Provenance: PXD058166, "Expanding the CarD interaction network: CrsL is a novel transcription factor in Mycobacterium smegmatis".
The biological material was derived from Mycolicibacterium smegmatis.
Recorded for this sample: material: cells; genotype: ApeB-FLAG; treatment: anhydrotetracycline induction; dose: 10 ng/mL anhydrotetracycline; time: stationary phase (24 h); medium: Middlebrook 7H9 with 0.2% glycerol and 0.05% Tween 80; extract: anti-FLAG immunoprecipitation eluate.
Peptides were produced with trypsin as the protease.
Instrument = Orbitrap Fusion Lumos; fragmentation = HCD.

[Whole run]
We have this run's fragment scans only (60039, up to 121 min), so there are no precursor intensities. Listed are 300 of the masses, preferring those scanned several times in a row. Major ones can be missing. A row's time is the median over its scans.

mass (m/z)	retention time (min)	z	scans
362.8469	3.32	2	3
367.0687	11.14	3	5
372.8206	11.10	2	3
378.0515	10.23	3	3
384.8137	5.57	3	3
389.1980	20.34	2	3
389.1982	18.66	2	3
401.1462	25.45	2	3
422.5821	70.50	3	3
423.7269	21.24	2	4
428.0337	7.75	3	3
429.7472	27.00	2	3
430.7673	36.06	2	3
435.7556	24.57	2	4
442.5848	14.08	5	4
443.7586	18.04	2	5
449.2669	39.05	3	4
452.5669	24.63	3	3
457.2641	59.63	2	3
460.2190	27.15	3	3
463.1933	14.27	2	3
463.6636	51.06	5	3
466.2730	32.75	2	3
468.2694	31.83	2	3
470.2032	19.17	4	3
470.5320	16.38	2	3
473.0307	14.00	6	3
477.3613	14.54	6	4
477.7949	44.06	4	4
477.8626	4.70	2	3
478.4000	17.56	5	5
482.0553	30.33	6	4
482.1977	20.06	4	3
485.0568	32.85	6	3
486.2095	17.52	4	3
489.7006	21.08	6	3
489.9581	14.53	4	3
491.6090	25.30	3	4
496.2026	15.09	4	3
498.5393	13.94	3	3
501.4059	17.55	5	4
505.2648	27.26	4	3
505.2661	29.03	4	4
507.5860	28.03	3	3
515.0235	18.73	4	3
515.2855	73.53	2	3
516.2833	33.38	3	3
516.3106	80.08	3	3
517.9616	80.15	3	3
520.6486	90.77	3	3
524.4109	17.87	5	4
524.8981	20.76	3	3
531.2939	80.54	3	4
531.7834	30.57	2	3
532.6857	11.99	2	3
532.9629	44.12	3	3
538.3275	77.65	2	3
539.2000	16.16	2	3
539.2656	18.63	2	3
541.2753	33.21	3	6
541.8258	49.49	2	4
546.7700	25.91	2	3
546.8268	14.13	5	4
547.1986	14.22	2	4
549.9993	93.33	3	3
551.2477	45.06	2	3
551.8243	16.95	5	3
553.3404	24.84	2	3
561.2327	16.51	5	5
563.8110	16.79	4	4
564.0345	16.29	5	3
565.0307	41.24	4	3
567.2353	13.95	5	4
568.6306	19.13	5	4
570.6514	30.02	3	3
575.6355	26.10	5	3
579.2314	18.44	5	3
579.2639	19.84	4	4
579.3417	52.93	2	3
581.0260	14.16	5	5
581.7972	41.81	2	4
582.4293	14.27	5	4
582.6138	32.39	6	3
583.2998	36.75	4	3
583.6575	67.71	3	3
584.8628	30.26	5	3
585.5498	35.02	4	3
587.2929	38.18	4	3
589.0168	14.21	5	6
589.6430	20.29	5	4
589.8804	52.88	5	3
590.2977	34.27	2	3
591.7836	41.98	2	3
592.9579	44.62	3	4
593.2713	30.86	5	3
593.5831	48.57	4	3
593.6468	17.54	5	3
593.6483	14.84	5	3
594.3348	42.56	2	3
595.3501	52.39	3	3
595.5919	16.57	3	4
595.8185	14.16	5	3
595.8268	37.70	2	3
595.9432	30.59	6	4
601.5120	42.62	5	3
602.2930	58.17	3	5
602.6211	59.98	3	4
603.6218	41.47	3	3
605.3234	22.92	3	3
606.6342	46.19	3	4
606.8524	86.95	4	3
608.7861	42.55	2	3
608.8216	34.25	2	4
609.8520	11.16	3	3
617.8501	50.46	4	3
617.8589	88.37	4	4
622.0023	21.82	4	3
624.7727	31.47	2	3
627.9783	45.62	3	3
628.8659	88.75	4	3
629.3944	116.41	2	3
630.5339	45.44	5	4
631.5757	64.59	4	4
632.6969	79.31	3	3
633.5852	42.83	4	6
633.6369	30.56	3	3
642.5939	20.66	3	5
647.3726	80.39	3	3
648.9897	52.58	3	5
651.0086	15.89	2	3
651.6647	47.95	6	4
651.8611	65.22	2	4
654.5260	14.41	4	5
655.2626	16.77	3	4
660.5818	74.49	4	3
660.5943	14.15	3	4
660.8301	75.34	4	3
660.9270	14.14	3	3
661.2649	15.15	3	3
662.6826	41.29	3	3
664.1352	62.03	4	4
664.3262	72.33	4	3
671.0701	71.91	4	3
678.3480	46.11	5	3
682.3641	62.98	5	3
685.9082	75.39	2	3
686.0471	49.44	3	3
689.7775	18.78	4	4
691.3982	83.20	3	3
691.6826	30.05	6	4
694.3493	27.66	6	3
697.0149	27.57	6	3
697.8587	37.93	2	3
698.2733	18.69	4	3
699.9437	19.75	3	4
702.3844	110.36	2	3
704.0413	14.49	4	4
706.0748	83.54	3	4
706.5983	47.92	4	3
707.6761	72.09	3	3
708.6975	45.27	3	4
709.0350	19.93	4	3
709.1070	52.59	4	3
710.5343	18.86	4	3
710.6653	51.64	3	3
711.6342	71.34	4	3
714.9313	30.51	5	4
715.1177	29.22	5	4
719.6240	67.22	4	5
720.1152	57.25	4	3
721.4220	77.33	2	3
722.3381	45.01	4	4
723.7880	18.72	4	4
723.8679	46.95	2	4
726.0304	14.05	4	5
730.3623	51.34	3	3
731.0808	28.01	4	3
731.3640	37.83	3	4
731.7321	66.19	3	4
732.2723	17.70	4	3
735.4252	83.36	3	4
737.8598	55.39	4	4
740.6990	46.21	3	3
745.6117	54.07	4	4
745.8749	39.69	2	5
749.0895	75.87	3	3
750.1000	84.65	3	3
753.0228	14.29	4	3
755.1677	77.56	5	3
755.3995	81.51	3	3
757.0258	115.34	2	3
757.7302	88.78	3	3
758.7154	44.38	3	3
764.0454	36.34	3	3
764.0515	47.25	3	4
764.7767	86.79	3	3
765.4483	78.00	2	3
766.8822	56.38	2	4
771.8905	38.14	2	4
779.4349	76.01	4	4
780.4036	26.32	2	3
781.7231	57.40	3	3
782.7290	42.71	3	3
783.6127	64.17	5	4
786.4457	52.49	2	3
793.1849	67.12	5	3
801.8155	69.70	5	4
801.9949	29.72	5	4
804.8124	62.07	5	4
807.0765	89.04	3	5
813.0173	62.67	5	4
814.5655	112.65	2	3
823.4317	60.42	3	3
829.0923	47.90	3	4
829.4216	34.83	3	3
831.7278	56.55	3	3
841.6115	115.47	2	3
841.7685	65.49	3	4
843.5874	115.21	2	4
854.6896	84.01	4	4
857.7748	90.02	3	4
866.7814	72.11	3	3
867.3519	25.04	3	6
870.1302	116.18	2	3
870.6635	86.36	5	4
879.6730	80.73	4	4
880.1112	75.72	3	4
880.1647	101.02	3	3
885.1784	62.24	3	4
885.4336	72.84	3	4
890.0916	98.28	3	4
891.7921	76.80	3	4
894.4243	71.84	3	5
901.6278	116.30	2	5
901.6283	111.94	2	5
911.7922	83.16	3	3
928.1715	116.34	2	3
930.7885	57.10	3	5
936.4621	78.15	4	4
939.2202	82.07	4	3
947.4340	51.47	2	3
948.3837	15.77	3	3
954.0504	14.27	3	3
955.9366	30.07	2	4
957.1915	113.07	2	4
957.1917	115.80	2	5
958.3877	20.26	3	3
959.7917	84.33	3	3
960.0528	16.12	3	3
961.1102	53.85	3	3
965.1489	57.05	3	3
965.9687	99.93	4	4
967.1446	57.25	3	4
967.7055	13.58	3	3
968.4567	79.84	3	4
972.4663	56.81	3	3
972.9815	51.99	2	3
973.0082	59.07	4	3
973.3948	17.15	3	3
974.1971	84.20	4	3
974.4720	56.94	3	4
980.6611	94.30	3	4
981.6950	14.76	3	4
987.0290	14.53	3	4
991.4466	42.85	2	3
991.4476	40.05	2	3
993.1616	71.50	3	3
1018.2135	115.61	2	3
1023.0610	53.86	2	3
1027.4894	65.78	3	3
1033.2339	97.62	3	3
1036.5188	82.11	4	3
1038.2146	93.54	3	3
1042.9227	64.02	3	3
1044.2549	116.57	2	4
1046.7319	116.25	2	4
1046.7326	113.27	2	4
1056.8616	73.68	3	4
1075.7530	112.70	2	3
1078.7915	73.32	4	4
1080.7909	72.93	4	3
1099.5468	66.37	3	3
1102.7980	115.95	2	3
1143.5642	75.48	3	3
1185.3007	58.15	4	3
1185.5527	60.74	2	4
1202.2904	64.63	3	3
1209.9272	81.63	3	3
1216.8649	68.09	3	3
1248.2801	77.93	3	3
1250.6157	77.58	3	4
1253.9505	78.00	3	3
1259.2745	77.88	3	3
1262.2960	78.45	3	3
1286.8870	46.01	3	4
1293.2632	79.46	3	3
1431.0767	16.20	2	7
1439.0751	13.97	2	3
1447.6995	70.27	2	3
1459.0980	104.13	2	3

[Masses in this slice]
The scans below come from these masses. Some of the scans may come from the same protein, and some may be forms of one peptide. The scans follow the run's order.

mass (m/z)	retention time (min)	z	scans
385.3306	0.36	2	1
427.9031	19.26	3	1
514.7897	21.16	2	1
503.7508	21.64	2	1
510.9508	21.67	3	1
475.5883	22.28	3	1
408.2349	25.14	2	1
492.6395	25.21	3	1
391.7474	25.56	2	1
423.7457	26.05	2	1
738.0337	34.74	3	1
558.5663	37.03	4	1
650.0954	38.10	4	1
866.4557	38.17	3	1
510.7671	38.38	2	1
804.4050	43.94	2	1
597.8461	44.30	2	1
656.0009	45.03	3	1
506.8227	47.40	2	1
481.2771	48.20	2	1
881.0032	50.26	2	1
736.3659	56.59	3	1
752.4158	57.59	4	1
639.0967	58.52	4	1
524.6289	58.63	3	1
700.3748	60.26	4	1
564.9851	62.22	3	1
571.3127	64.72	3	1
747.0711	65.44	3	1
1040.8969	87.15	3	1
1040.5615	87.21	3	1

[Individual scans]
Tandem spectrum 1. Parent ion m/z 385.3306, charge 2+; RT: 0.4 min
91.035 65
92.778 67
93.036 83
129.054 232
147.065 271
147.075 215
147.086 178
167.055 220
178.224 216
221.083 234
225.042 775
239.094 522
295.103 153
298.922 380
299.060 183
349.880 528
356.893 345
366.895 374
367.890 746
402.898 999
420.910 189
Ranked matches: not identified

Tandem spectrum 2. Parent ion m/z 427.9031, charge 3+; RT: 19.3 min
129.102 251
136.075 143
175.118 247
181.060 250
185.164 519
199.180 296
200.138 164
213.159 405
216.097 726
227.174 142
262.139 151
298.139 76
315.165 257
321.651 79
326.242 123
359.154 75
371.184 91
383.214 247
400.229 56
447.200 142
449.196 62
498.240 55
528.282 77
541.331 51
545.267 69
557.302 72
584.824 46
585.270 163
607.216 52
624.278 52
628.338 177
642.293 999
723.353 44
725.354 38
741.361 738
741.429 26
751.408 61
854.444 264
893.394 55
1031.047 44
Ranked matches:
- SQVIIVGSDAHR (confidence 99%)
Protein: Short-chain dehydrogenase/reductase SDR (MSMEI_6381, I7GB26)
Peak identities:
y(1)	175.118
y(3)	383.214
y(4)	498.240
y(5)	585.270
y(6)	642.293
y(6)^2	321.651
y(7)	741.361
y(7)^2	371.184
y(8)	854.444
b(2)	216.097
b(3)	315.165
b(5)	541.331
y(6)-18	624.278
y(7)-18	723.353
b(3)-17	298.139
int(VI-28)	185.164
int(II-28)	199.180
int(VI)	213.159
int(II)	227.174
int(VII)	326.242
int(VGSD)	359.154

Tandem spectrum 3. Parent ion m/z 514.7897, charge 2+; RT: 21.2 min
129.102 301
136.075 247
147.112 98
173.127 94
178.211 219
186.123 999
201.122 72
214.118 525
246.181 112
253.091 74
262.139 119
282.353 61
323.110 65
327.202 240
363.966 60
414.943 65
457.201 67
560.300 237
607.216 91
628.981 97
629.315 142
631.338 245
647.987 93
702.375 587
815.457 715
Ranked matches:
- NVLAAGGAEVK (confidence 99%)
Protein: Nitroreductase (MSMEI_3122, I7G8R6)
Peak identities:
y(1)	147.112
y(2)	246.181
y(6)	560.300
y(7)	631.338
y(8)	702.375
y(9)	815.457
b(2)	214.118
b(3)	327.202
y(1)-18	129.102
a(2)	186.123

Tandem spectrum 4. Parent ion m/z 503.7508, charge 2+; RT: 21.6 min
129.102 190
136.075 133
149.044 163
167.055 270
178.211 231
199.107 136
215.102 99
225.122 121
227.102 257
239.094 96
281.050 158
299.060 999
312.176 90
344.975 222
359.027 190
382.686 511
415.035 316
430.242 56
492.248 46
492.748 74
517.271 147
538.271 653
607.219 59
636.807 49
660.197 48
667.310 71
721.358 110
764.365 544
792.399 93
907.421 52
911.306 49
Ranked matches:
- (ac)-SIPEPEHR (confidence 85%)
- something else (confidence 15%)
Protein: Probable queuosine precursor transporter (MSMEG_0437, A0QPL2)
Peak identities:
y(2)	312.176
y(4)	538.271
y(5)	667.310
y(6)	764.365
y(6)^2	382.686
b(2)-18	225.122

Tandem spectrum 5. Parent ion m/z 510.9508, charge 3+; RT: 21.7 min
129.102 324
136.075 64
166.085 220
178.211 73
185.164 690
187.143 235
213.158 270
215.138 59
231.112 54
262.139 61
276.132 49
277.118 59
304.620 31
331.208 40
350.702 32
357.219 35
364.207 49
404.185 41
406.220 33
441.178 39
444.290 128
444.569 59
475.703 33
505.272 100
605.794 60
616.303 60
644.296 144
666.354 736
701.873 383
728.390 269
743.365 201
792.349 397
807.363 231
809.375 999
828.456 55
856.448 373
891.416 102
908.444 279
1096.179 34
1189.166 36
Ranked matches:
- KAPYRNEIDLVGR (confidence 90%)
Protein: Alpha/beta hydrolase fold protein (MSMEI_4872, I7GDA4)
Peak identities:
y(3)	331.208
y(4)	444.290
y(11)^2	666.354
y(12)^2	701.873
p-17^3	505.272
imm. Y	136.075
Further peaks fit a co-eluting peptide: IVTREEQF (2+, m/z 511.27): y(1) 166.085, b(2) 213.158, b(6) 728.390, y(6) 809.375, b(7) 856.448, y(7) 908.444

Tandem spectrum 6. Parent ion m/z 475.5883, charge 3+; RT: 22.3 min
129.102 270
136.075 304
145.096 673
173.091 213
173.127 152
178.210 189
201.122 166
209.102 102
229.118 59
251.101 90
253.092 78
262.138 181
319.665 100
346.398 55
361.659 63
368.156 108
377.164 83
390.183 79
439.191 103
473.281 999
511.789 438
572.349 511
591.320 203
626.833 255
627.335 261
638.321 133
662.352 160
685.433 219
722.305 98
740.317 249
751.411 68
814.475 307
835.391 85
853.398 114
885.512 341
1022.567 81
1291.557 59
Ranked matches:
- TATEHAELVGQLR (confidence 99%)
Protein: Transferase (MSMEG_0422, A0QPJ7)
Peak identities:
y(4)	473.281
y(5)	572.349
y(6)	685.433
y(7)	814.475
y(8)	885.512
y(9)	1022.567
y(9)^2	511.789
y(11)^2	626.833
y(12)^2	662.352
b(2)	173.091
b(7)	740.317
b(8)	853.398
b(7)-18	722.305
b(7)-18^2	361.659
b(8)-18	835.391
a(2)	145.096
int(HA)	209.102
int(TEH)	368.156
int(ATEH)	439.191
y(11)^2 isotope	627.335

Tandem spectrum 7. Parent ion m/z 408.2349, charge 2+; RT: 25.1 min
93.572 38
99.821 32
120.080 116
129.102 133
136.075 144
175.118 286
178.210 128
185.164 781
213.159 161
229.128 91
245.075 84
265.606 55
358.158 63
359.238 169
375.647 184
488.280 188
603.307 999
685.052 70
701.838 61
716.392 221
Ranked matches:
- VLDELAR (confidence 99%)
Protein: tRNA N6-adenosine threonylcarbamoyltransferase (tsaD, A0QSS1)
Peak identities:
y(1)	175.118
y(3)	359.238
y(4)	488.280
y(5)	603.307
y(6)	716.392
b(2)	213.159
y(2)-17	229.128
a(2)	185.164
int(DE)	245.075
int(LDE)	358.158

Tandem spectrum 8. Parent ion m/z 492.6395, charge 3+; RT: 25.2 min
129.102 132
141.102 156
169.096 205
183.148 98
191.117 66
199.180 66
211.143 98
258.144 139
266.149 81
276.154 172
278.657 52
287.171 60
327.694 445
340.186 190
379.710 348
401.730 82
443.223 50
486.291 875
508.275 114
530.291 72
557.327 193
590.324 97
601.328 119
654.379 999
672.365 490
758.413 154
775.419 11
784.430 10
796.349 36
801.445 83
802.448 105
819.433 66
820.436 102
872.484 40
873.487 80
Ranked matches: none found

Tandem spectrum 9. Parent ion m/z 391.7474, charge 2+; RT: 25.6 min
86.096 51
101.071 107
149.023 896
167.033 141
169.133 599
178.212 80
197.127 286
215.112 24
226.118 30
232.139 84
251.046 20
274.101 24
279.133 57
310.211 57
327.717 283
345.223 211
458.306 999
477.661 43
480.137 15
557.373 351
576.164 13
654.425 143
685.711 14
Ranked matches:
- GAPVLIGR (confidence 99%)
Protein: Short-chain dehydrogenase/reductase SDR (MSMEI_6381, I7GB26)
Peak identities:
y(2)	232.139
y(3)	345.223
y(4)	458.306
y(5)	557.373
y(6)	654.425
y(6)^2	327.717
b(3)	226.118
y(2)-17	215.112
a(2)	101.071
int(PV-28)	169.133
int(PV)	197.127
int(PVL)	310.211
imm. L/I	86.096

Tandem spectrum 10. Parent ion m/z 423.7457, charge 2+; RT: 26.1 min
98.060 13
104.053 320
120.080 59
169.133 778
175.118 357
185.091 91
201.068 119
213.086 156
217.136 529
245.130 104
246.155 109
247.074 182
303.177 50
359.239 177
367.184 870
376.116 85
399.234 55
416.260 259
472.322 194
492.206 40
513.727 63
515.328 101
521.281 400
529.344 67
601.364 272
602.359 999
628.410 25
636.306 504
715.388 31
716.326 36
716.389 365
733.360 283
Ranked matches:
- LMSVIQR (confidence 95%)
Protein: Short-chain dehydrogenase/reductase SDR (MSMEI_6381, I7GB26)
Peak identities:
y(1)	175.118
y(2)	303.177
y(3)	416.260
y(4)	515.328
y(5)	602.359
b(2)	245.130
y(3)-17	399.234
y(6)-18	715.388
a(2)	217.136
imm. M	104.053

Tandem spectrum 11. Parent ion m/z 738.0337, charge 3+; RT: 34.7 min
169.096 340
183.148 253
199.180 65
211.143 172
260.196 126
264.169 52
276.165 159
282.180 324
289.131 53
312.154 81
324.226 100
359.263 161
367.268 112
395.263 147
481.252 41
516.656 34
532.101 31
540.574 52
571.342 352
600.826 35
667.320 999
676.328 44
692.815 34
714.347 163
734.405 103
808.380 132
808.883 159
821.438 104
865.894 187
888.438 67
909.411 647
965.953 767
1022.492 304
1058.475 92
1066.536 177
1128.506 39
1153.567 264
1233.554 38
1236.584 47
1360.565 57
Ranked matches: no confident match

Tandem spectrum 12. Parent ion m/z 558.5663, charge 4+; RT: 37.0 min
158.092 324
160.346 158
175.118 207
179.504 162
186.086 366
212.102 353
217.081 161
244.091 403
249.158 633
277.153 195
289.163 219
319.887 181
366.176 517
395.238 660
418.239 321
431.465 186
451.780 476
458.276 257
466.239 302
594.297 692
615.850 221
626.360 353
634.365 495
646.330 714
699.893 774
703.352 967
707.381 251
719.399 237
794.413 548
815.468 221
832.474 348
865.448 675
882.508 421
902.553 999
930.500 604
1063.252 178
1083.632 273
Ranked matches:
- SRHPVVLIPGGPGVASIQQYR (confidence 99%)
Protein: Alpha/beta hydrolase fold protein (MSMEI_4872, I7GDA4)
Peak identities:
y(1)	175.118
y(3)	466.239
y(4)	594.297
y(5)	707.381
y(6)	794.413
y(7)	865.448
b(5)^2	289.163
b(7)^2	395.238
b(8)	902.553
b(8)^2	451.780
b(13)^2	634.365
y(1)-17	158.092
int(PGG)	212.102
int(PGGPG)	366.176

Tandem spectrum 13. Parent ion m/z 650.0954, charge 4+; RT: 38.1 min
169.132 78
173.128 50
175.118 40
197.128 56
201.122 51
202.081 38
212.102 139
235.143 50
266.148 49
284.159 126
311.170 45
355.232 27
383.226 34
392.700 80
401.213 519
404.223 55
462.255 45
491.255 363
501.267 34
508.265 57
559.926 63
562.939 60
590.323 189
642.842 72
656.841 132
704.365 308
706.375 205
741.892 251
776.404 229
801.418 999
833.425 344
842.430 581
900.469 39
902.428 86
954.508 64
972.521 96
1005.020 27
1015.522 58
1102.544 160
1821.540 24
Ranked matches:
- SPVVTHLTHPGWVASNLPNVSQTR (confidence 99%)
Protein: Short-chain dehydrogenase/reductase SDR (MSMEI_6381, I7GB26)
Peak identities:
y(1)	175.118
y(3)	404.223
y(4)	491.255
y(5)	590.323
y(6)	704.365
y(7)	801.418
y(7)^2	401.213
b(3)	284.159
b(4)	383.226
b(6)^2	311.170
b(9)	972.521
b(12)^2	656.841
b(13)^2	706.375
b(14)^2	741.892
b(16)^2	842.430
y(7)-17^2	392.700
b(3)-18	266.148
b(9)-18	954.508
b(15)-18^2	776.404
b(16)-18^2	833.425
a(4)	355.232
int(PV-28)	169.132
int(VT-28)	173.128
int(PV)	197.128
int(VT)	201.122
int(SN)	202.081
int(PN)	212.102

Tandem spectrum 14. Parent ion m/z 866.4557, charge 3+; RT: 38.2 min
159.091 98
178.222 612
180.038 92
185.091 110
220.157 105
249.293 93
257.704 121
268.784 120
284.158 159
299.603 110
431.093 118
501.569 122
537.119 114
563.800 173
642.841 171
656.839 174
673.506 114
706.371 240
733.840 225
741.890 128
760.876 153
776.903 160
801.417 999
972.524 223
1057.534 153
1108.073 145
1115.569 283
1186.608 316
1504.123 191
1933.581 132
Same neutral mass as scan 13, in a different charge state and at about the same time. Recurring here: that scan's b(3), b(9), b(12)^2, b(13)^2, b(14)^2 and y(7).
Ranked matches:
- SPVVTHLTHPGWVASNLPNVSQTR (confidence 90%)
Protein: Short-chain dehydrogenase/reductase SDR (MSMEI_6381, I7GB26)
Peak identities:
y(7)	801.417
y(10)	1115.569
y(11)	1186.608
y(19)^2	1057.534
y(20)^2	1108.073
b(2)	185.091
b(3)	284.158
b(9)	972.524
b(11)^2	563.800
b(12)^2	656.839
b(13)^2	706.371
b(14)^2	741.890
imm. W	159.091

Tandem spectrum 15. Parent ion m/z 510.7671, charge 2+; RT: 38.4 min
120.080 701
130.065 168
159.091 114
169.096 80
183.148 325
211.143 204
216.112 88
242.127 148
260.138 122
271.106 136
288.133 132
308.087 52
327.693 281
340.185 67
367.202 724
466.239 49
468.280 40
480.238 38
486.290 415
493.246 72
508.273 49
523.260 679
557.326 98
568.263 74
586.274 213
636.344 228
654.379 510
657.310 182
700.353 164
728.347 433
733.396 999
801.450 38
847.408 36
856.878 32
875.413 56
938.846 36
Ranked matches:
- WTPLGAYGR (confidence 99%)
Protein: Short-chain dehydrogenase/reductase SDR (MSMEI_6381, I7GB26)
Peak identities:
y(4)	466.239
y(5)	523.260
y(6)	636.344
y(7)	733.396
y(7)^2	367.202
b(2)	288.133
a(2)	260.138
imm. W	159.091

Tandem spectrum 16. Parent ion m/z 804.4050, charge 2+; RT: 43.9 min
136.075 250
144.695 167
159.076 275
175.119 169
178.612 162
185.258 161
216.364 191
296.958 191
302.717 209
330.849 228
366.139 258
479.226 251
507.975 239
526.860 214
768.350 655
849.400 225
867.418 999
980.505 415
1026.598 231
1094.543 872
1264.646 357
Ranked matches:
- GTGQGLNLVDSVYER (confidence 99%)
Protein: ATP-dependent Clp protease proteolytic subunit (clpP, A0R198)
Peak identities:
y(1)	175.119
y(6)	768.350
y(7)	867.418
y(8)	980.505
y(9)	1094.543
y(11)	1264.646
b(2)	159.076
y(7)-18	849.400
imm. Y	136.075

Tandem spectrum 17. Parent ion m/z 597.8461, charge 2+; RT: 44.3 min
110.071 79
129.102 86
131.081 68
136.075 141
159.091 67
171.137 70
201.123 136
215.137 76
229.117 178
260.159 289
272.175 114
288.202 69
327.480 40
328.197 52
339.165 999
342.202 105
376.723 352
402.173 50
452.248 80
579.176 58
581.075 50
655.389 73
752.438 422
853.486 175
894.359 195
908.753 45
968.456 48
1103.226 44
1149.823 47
Ranked matches:
- DLITPPALAQR (confidence 90%)
Protein: Alpha/beta hydrolase fold protein (MSMEI_4872, I7GDA4)
Peak identities:
y(6)	655.389
y(6)^2	328.197
y(7)	752.438
y(7)^2	376.723
y(8)	853.486
b(2)	229.117
b(3)	342.202
a(2)	201.123

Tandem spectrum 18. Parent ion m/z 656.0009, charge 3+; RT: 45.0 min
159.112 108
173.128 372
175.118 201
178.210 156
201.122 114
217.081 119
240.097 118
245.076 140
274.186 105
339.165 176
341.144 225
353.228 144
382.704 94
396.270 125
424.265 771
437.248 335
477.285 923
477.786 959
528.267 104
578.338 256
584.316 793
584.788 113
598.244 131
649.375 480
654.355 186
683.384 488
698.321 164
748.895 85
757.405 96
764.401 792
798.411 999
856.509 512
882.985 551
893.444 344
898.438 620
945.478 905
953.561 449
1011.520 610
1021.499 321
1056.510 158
Ranked matches:
- RPVAPGADEQFDVFYVR (confidence 99%)
Protein: Alpha/beta hydrolase fold protein (MSMEI_4872, I7GDA4)
Peak identities:
y(1)	175.118
y(2)	274.186
y(3)	437.248
y(4)	584.316
y(5)	683.384
y(6)	798.411
y(7)	945.478
b(3)	353.228
b(4)	424.265
b(6)	578.338
b(7)	649.375
b(8)	764.401
b(8)^2	382.704
b(9)	893.444
b(10)	1021.499
b(11)^2	584.788
y(8)-17	1056.510
y(8)-18^2	528.267
a(4)	396.270
int(DE-28)	217.081
int(DE)	245.076
int(PGAD)	341.144
int(PGADEQ)	598.244
Further peaks fit a co-eluting peptide: SLPREWELPPIEELKK (3+, m/z 655.37): b(2) 201.122, y(7) 856.509, b(7) 898.438, y(8) 953.561, b(8) 1011.520

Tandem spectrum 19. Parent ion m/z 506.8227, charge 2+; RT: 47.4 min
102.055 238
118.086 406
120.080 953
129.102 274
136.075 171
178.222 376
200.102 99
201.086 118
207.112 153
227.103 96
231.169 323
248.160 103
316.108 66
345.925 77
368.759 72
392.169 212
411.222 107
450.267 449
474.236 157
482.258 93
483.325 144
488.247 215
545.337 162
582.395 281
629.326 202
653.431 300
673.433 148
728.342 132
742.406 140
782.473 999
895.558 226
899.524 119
Ranked matches:
- KAGILVAEIV (confidence 99%)
Protein: Nitroreductase (MSMEI_3122, I7G8R6)
Peak identities:
y(1)	118.086
y(2)	231.169
b(5)	483.325
b(6)	582.395
b(7)	653.431
b(8)	782.473
b(9)	895.558
imm. E	102.055
Further peaks fit a co-eluting peptide: RKGQESFNFGELFAYTK (4+, m/z 506.26): y(2) 248.160, y(3) 411.222, y(4) 482.258, y(5) 629.326, y(6) 742.406

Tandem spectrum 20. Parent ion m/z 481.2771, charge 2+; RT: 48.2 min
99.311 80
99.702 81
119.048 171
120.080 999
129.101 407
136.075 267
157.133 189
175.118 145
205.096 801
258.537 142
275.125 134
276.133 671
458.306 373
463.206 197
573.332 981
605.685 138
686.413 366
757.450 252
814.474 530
Ranked matches:
- FGALDALVR (confidence 99%)
Protein: DNA ligase B (ligB, A0QUP1)
Peak identities:
y(1)	175.118
y(4)	458.306
y(5)	573.332
y(6)	686.413
y(7)	757.450
y(8)	814.474
b(2)	205.096
b(3)	276.133
imm. F	120.080

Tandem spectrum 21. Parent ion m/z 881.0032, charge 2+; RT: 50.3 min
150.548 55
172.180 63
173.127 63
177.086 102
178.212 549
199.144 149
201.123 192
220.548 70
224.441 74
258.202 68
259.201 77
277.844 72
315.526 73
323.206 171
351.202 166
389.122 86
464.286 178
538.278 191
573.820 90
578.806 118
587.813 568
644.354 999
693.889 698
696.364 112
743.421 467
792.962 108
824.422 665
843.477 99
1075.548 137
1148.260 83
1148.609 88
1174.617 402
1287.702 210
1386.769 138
Ranked matches:
- RPELAEQPPGVIVVVTG (confidence 99%)
Protein: Tuberculin related peptide (MSMEG_0834, A0QQQ0)
Peak identities:
y(2)	177.086
b(6)	696.364
b(7)	824.422
b(10)	1075.548
b(10)^2	538.278
b(11)	1174.617
b(11)^2	587.813
b(12)	1287.702
b(12)^2	644.354
b(13)	1386.769
b(13)^2	693.889
b(14)^2	743.421
b(15)^2	792.962
b(16)^2	843.477
b(11)-18^2	578.806
int(VT-28)	173.127
int(VV)	199.144
int(VT)	201.123
int(PPGV)	351.202
int(PPGVI)	464.286

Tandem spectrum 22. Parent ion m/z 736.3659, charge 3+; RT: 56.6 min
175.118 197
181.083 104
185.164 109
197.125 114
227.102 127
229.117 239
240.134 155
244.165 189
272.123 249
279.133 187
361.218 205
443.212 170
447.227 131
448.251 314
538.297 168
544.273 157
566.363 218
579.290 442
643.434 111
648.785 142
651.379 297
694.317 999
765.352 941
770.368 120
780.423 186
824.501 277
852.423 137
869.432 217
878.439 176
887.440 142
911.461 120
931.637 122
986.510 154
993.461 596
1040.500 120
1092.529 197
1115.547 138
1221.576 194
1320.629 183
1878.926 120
Ranked matches:
- AAEVGGTTTVVEVDLADMSSVR (confidence 99%)
Protein: Short-chain dehydrogenase/reductase SDR (MSMEI_6381, I7GB26)
Peak identities:
y(1)	175.118
y(3)	361.218
y(4)	448.251
y(5)	579.290
y(6)	694.317
y(7)	765.352
y(8)	878.439
y(9)	993.461
y(10)	1092.529
y(11)	1221.576
y(12)	1320.629
b(3)	272.123
b(10)	887.440
b(11)	986.510
b(12)	1115.547
b(9)-18	770.368
b(10)-18	869.432
int(EV)	229.117
int(VEVD)	443.212

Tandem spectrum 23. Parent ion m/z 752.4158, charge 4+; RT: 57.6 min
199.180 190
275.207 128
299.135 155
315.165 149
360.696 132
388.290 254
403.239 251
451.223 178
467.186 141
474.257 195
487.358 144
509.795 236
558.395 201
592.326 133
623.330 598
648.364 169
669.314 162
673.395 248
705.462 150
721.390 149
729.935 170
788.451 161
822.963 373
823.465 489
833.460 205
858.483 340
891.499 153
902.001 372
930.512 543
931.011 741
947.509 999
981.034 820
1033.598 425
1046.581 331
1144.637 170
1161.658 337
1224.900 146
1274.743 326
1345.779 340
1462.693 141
Ranked matches:
- ILMHQPLGGVTGSAADIAIQAEQFAVIKK (confidence 99%)
Protein: ATP-dependent Clp protease proteolytic subunit (clpP, A0R198)
Peak identities:
y(2)	275.207
y(3)	388.290
y(4)	487.358
y(5)	558.395
y(6)	705.462
y(9)	1033.598
y(10)	1161.658
y(11)	1274.743
y(12)	1345.779
y(12)^2	673.395
y(13)^2	729.935
y(15)^2	822.963
y(16)^2	858.483
y(17)^2	902.001
y(18)^2	930.512
y(19)^2	981.034
b(5)	623.330
b(6)^2	360.696
b(7)	833.460
b(9)	947.509
b(9)^2	474.257
b(10)	1046.581
y(10)-17	1144.637
a(2)	199.180
int(GGVT)	315.165
y(15)^2 isotope	823.465
y(18)^2 isotope	931.011

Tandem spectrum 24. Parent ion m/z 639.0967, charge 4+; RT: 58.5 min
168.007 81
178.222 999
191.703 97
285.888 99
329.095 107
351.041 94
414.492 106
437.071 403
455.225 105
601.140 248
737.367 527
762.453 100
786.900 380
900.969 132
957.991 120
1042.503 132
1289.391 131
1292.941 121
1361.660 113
Ranked matches:
- LIEGLLDAGVVGFNLEDTVHKEGK (confidence 60%)
- something else (confidence 40%)
Protein: Transferase (MSMEG_0422, A0QPJ7), if the peptide is right
Peak identities:
y(9)	1042.503
y(13)^2	737.367
y(14)^2	786.900
y(18)^2	957.991

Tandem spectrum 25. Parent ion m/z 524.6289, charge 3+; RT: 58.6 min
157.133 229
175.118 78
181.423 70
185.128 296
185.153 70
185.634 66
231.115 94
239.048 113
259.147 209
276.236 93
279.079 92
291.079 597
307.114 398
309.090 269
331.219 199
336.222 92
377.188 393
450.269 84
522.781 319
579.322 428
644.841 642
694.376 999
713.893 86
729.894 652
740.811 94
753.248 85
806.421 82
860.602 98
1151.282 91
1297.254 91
Ranked matches:
- LAVMLWGLELDRR (confidence 99%)
Protein: Short-chain dehydrogenase/reductase SDR (MSMEI_6381, I7GB26)
Peak identities:
y(1)	175.118
y(2)	331.219
y(8)^2	522.781
y(9)^2	579.322
y(10)^2	644.841
y(11)^2	694.376
y(12)^2	729.894
b(2)	185.128
a(2)	157.133
int(VM)	231.115

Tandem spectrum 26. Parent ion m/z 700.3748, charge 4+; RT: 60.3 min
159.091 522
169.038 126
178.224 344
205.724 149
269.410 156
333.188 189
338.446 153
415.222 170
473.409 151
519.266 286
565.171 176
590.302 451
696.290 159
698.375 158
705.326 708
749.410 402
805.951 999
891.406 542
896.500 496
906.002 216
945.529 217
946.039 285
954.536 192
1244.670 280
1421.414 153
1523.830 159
Ranked matches:
- AEALLALHRPGDPGVLPTVWDAWSAR (confidence 90%)
Protein: Transferase (MSMEG_0422, A0QPJ7)
Peak identities:
y(3)	333.188
y(4)	519.266
y(5)	590.302
y(6)	705.326
y(7)	891.406
b(12)	1244.670
b(15)^2	749.410
b(16)^2	805.951
b(19)^2	954.536
b(19)-18^2	945.529
imm. W	159.091
b(19)-18^2 isotope	946.039

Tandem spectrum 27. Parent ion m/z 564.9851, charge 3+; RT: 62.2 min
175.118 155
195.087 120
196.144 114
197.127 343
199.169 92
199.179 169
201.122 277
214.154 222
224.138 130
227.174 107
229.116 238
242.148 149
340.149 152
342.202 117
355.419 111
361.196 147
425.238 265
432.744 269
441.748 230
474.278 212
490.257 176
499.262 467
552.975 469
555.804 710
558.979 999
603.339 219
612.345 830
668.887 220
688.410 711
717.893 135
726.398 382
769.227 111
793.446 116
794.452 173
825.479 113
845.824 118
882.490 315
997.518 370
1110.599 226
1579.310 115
Ranked matches:
- QLDLLLDGHTLLWR (confidence 99%)
Protein: Alpha/beta hydrolase fold protein (MSMEI_4872, I7GDA4)
Peak identities:
y(1)	175.118
y(2)	361.196
y(3)	474.278
y(5)	688.410
y(7)	882.490
y(7)^2	441.748
y(8)	997.518
y(8)^2	499.262
y(9)	1110.599
y(9)^2	555.804
y(10)^2	612.345
y(11)^2	668.887
y(12)^2	726.398
b(2)	242.148
y(7)-18^2	432.744
y(8)-18^2	490.257
y(10)-18^2	603.339
y(12)-17^2	717.893
b(2)-18	224.138
b(3)-17	340.149
b(7)-18	793.446
a(2)	214.154
p-18^3	558.979
int(GH)	195.087
int(LL-28)	199.179
int(LD-28)	201.122
int(LL)	227.174
int(LD)	229.116
int(LDL)	342.202

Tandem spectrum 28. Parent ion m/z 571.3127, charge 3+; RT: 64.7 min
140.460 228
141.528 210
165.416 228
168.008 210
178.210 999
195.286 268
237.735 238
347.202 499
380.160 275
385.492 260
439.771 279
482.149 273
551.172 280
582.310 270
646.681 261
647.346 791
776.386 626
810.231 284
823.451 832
Ranked matches:
- LPELLEQLESNVTAR (confidence 90%)
Protein: Iron-sulfur cluster binding protein (MSMEI_0578, I7G3K6)
Peak identities:
y(3)	347.202
y(6)	647.346
y(7)	776.386
b(7)	823.451
int(PELLE)	582.310

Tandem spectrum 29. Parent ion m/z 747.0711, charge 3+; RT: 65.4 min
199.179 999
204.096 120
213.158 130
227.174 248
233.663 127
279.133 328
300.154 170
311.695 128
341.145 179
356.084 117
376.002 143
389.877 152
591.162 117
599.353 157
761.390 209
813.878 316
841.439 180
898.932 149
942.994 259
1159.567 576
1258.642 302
Ranked matches:
- LIEGLLDAGVVGFNLEDTVHK (confidence 60%)
- something else (confidence 40%)
Protein: Transferase (MSMEG_0422, A0QPJ7), if the peptide is right
Peak identities:
y(7)	841.439
y(10)	1159.567
y(11)	1258.642
b(2)	227.174
a(2)	199.179
int(IEG)	300.154

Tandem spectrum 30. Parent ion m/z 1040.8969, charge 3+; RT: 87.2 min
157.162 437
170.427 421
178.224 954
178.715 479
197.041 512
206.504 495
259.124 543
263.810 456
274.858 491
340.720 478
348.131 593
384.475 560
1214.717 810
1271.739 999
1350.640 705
Ranked matches:
- RTETVDGFETTLGTNLLGPFALTNLLLGR at M+1 (confidence 60%)
- something else (confidence 40%)
Protein: Short-chain dehydrogenase/reductase SDR (MSMEI_6381, I7GB26), if the peptide is right
Peak identities:
y(11)	1214.717
y(12)	1271.739
b(12)	1350.640

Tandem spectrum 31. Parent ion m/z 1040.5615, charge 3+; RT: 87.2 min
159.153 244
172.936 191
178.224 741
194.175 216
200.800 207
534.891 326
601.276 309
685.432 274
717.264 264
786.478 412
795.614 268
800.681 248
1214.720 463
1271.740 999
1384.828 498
Ranked matches:
- RTETVDGFETTLGTNLLGPFALTNLLLGR (confidence 60%)
- something else (confidence 40%)
Protein: Short-chain dehydrogenase/reductase SDR (MSMEI_6381, I7GB26), if the peptide is right
Peak identities:
y(6)	685.432
y(7)	786.478
y(11)	1214.720
y(12)	1271.740
y(13)	1384.828

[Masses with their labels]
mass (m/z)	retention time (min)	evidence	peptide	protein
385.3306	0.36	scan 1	no label	-
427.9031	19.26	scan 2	SQVIIVGSDAHR	Short-chain dehydrogenase/reductase SDR (I7GB26)
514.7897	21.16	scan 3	NVLAAGGAEVK	Nitroreductase (I7G8R6)
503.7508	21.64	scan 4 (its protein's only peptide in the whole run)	(ac)-SIPEPEHR	Probable queuosine precursor transporter (A0QPL2) (rests on one peptide)
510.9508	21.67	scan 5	KAPYRNEIDLVGR	Alpha/beta hydrolase fold protein (I7GDA4)
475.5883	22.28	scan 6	TATEHAELVGQLR	Transferase (A0QPJ7)
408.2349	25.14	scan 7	VLDELAR	tsaD
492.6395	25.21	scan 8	no label	-
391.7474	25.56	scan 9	GAPVLIGR	Short-chain dehydrogenase/reductase SDR (I7GB26)
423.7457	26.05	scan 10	LMSVIQR	Short-chain dehydrogenase/reductase SDR (I7GB26)
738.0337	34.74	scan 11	no label	-
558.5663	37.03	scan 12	SRHPVVLIPGGPGVASIQQYR	Alpha/beta hydrolase fold protein (I7GDA4)
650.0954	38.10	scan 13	SPVVTHLTHPGWVASNLPNVSQTR	Short-chain dehydrogenase/reductase SDR (I7GB26)
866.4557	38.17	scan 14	SPVVTHLTHPGWVASNLPNVSQTR	Short-chain dehydrogenase/reductase SDR (I7GB26)
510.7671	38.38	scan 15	WTPLGAYGR	Short-chain dehydrogenase/reductase SDR (I7GB26)
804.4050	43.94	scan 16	GTGQGLNLVDSVYER	clpP
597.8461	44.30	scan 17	DLITPPALAQR	Alpha/beta hydrolase fold protein (I7GDA4)
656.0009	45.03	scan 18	RPVAPGADEQFDVFYVR	Alpha/beta hydrolase fold protein (I7GDA4)
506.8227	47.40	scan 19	KAGILVAEIV	Nitroreductase (I7G8R6)
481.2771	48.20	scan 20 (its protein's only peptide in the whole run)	FGALDALVR	ligB (rests on one peptide)
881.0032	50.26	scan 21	RPELAEQPPGVIVVVTG	Tuberculin related peptide (A0QQQ0)
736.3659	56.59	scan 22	AAEVGGTTTVVEVDLADMSSVR	Short-chain dehydrogenase/reductase SDR (I7GB26)
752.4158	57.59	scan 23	ILMHQPLGGVTGSAADIAIQAEQFAVIKK	clpP
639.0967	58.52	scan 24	LIEGLLDAGVVGFNLEDTVHKEGK (uncertain)	Transferase (A0QPJ7), if the peptide is right
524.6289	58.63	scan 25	LAVMLWGLELDRR	Short-chain dehydrogenase/reductase SDR (I7GB26)
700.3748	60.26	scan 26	AEALLALHRPGDPGVLPTVWDAWSAR	Transferase (A0QPJ7)
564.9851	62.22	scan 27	QLDLLLDGHTLLWR	Alpha/beta hydrolase fold protein (I7GDA4)
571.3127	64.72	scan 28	LPELLEQLESNVTAR	Iron-sulfur cluster binding protein (I7G3K6)
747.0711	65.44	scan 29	LIEGLLDAGVVGFNLEDTVHK (uncertain)	Transferase (A0QPJ7), if the peptide is right
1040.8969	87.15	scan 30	RTETVDGFETTLGTNLLGPFALTNLLLGR at M+1 (uncertain)	Short-chain dehydrogenase/reductase SDR (I7GB26), if the peptide is right
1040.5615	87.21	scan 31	RTETVDGFETTLGTNLLGPFALTNLLLGR (uncertain)	Short-chain dehydrogenase/reductase SDR (I7GB26), if the peptide is right

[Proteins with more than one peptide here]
- Scans 2, 9, 10, 13, 14, 15, 22 and 25: 7 peptides of Short-chain dehydrogenase/reductase SDR (MSMEI_6381, I7GB26). These scans cover residues 56-77, 136-147, 163-171, 174-186, 192-222 and 266-273 of its 300 residues. Scans 30 and 31 may belong here too.
- Scans 3 and 19: 2 peptides of Nitroreductase (MSMEI_3122, I7G8R6). These scans cover residues 84-94 and 127-136 of its 136 residues.
- Scans 5, 12, 17, 18 and 27: 5 peptides of Alpha/beta hydrolase fold protein (MSMEI_4872, I7GDA4). These scans cover residues 59-75, 80-100, 253-266, 278-290 and 352-362 of its 446 residues.
- Scans 6 and 26: 2 peptides of Transferase (MSMEG_0422, A0QPJ7). These scans cover residues 13-38 and 129-141 of its 255 residues. Scans 24 and 29 may belong here too.
- Scans 16 and 23: 2 peptides of ATP-dependent Clp protease proteolytic subunit (clpP, A0R198). These scans cover residues 6-20 and 117-145 of its 203 residues.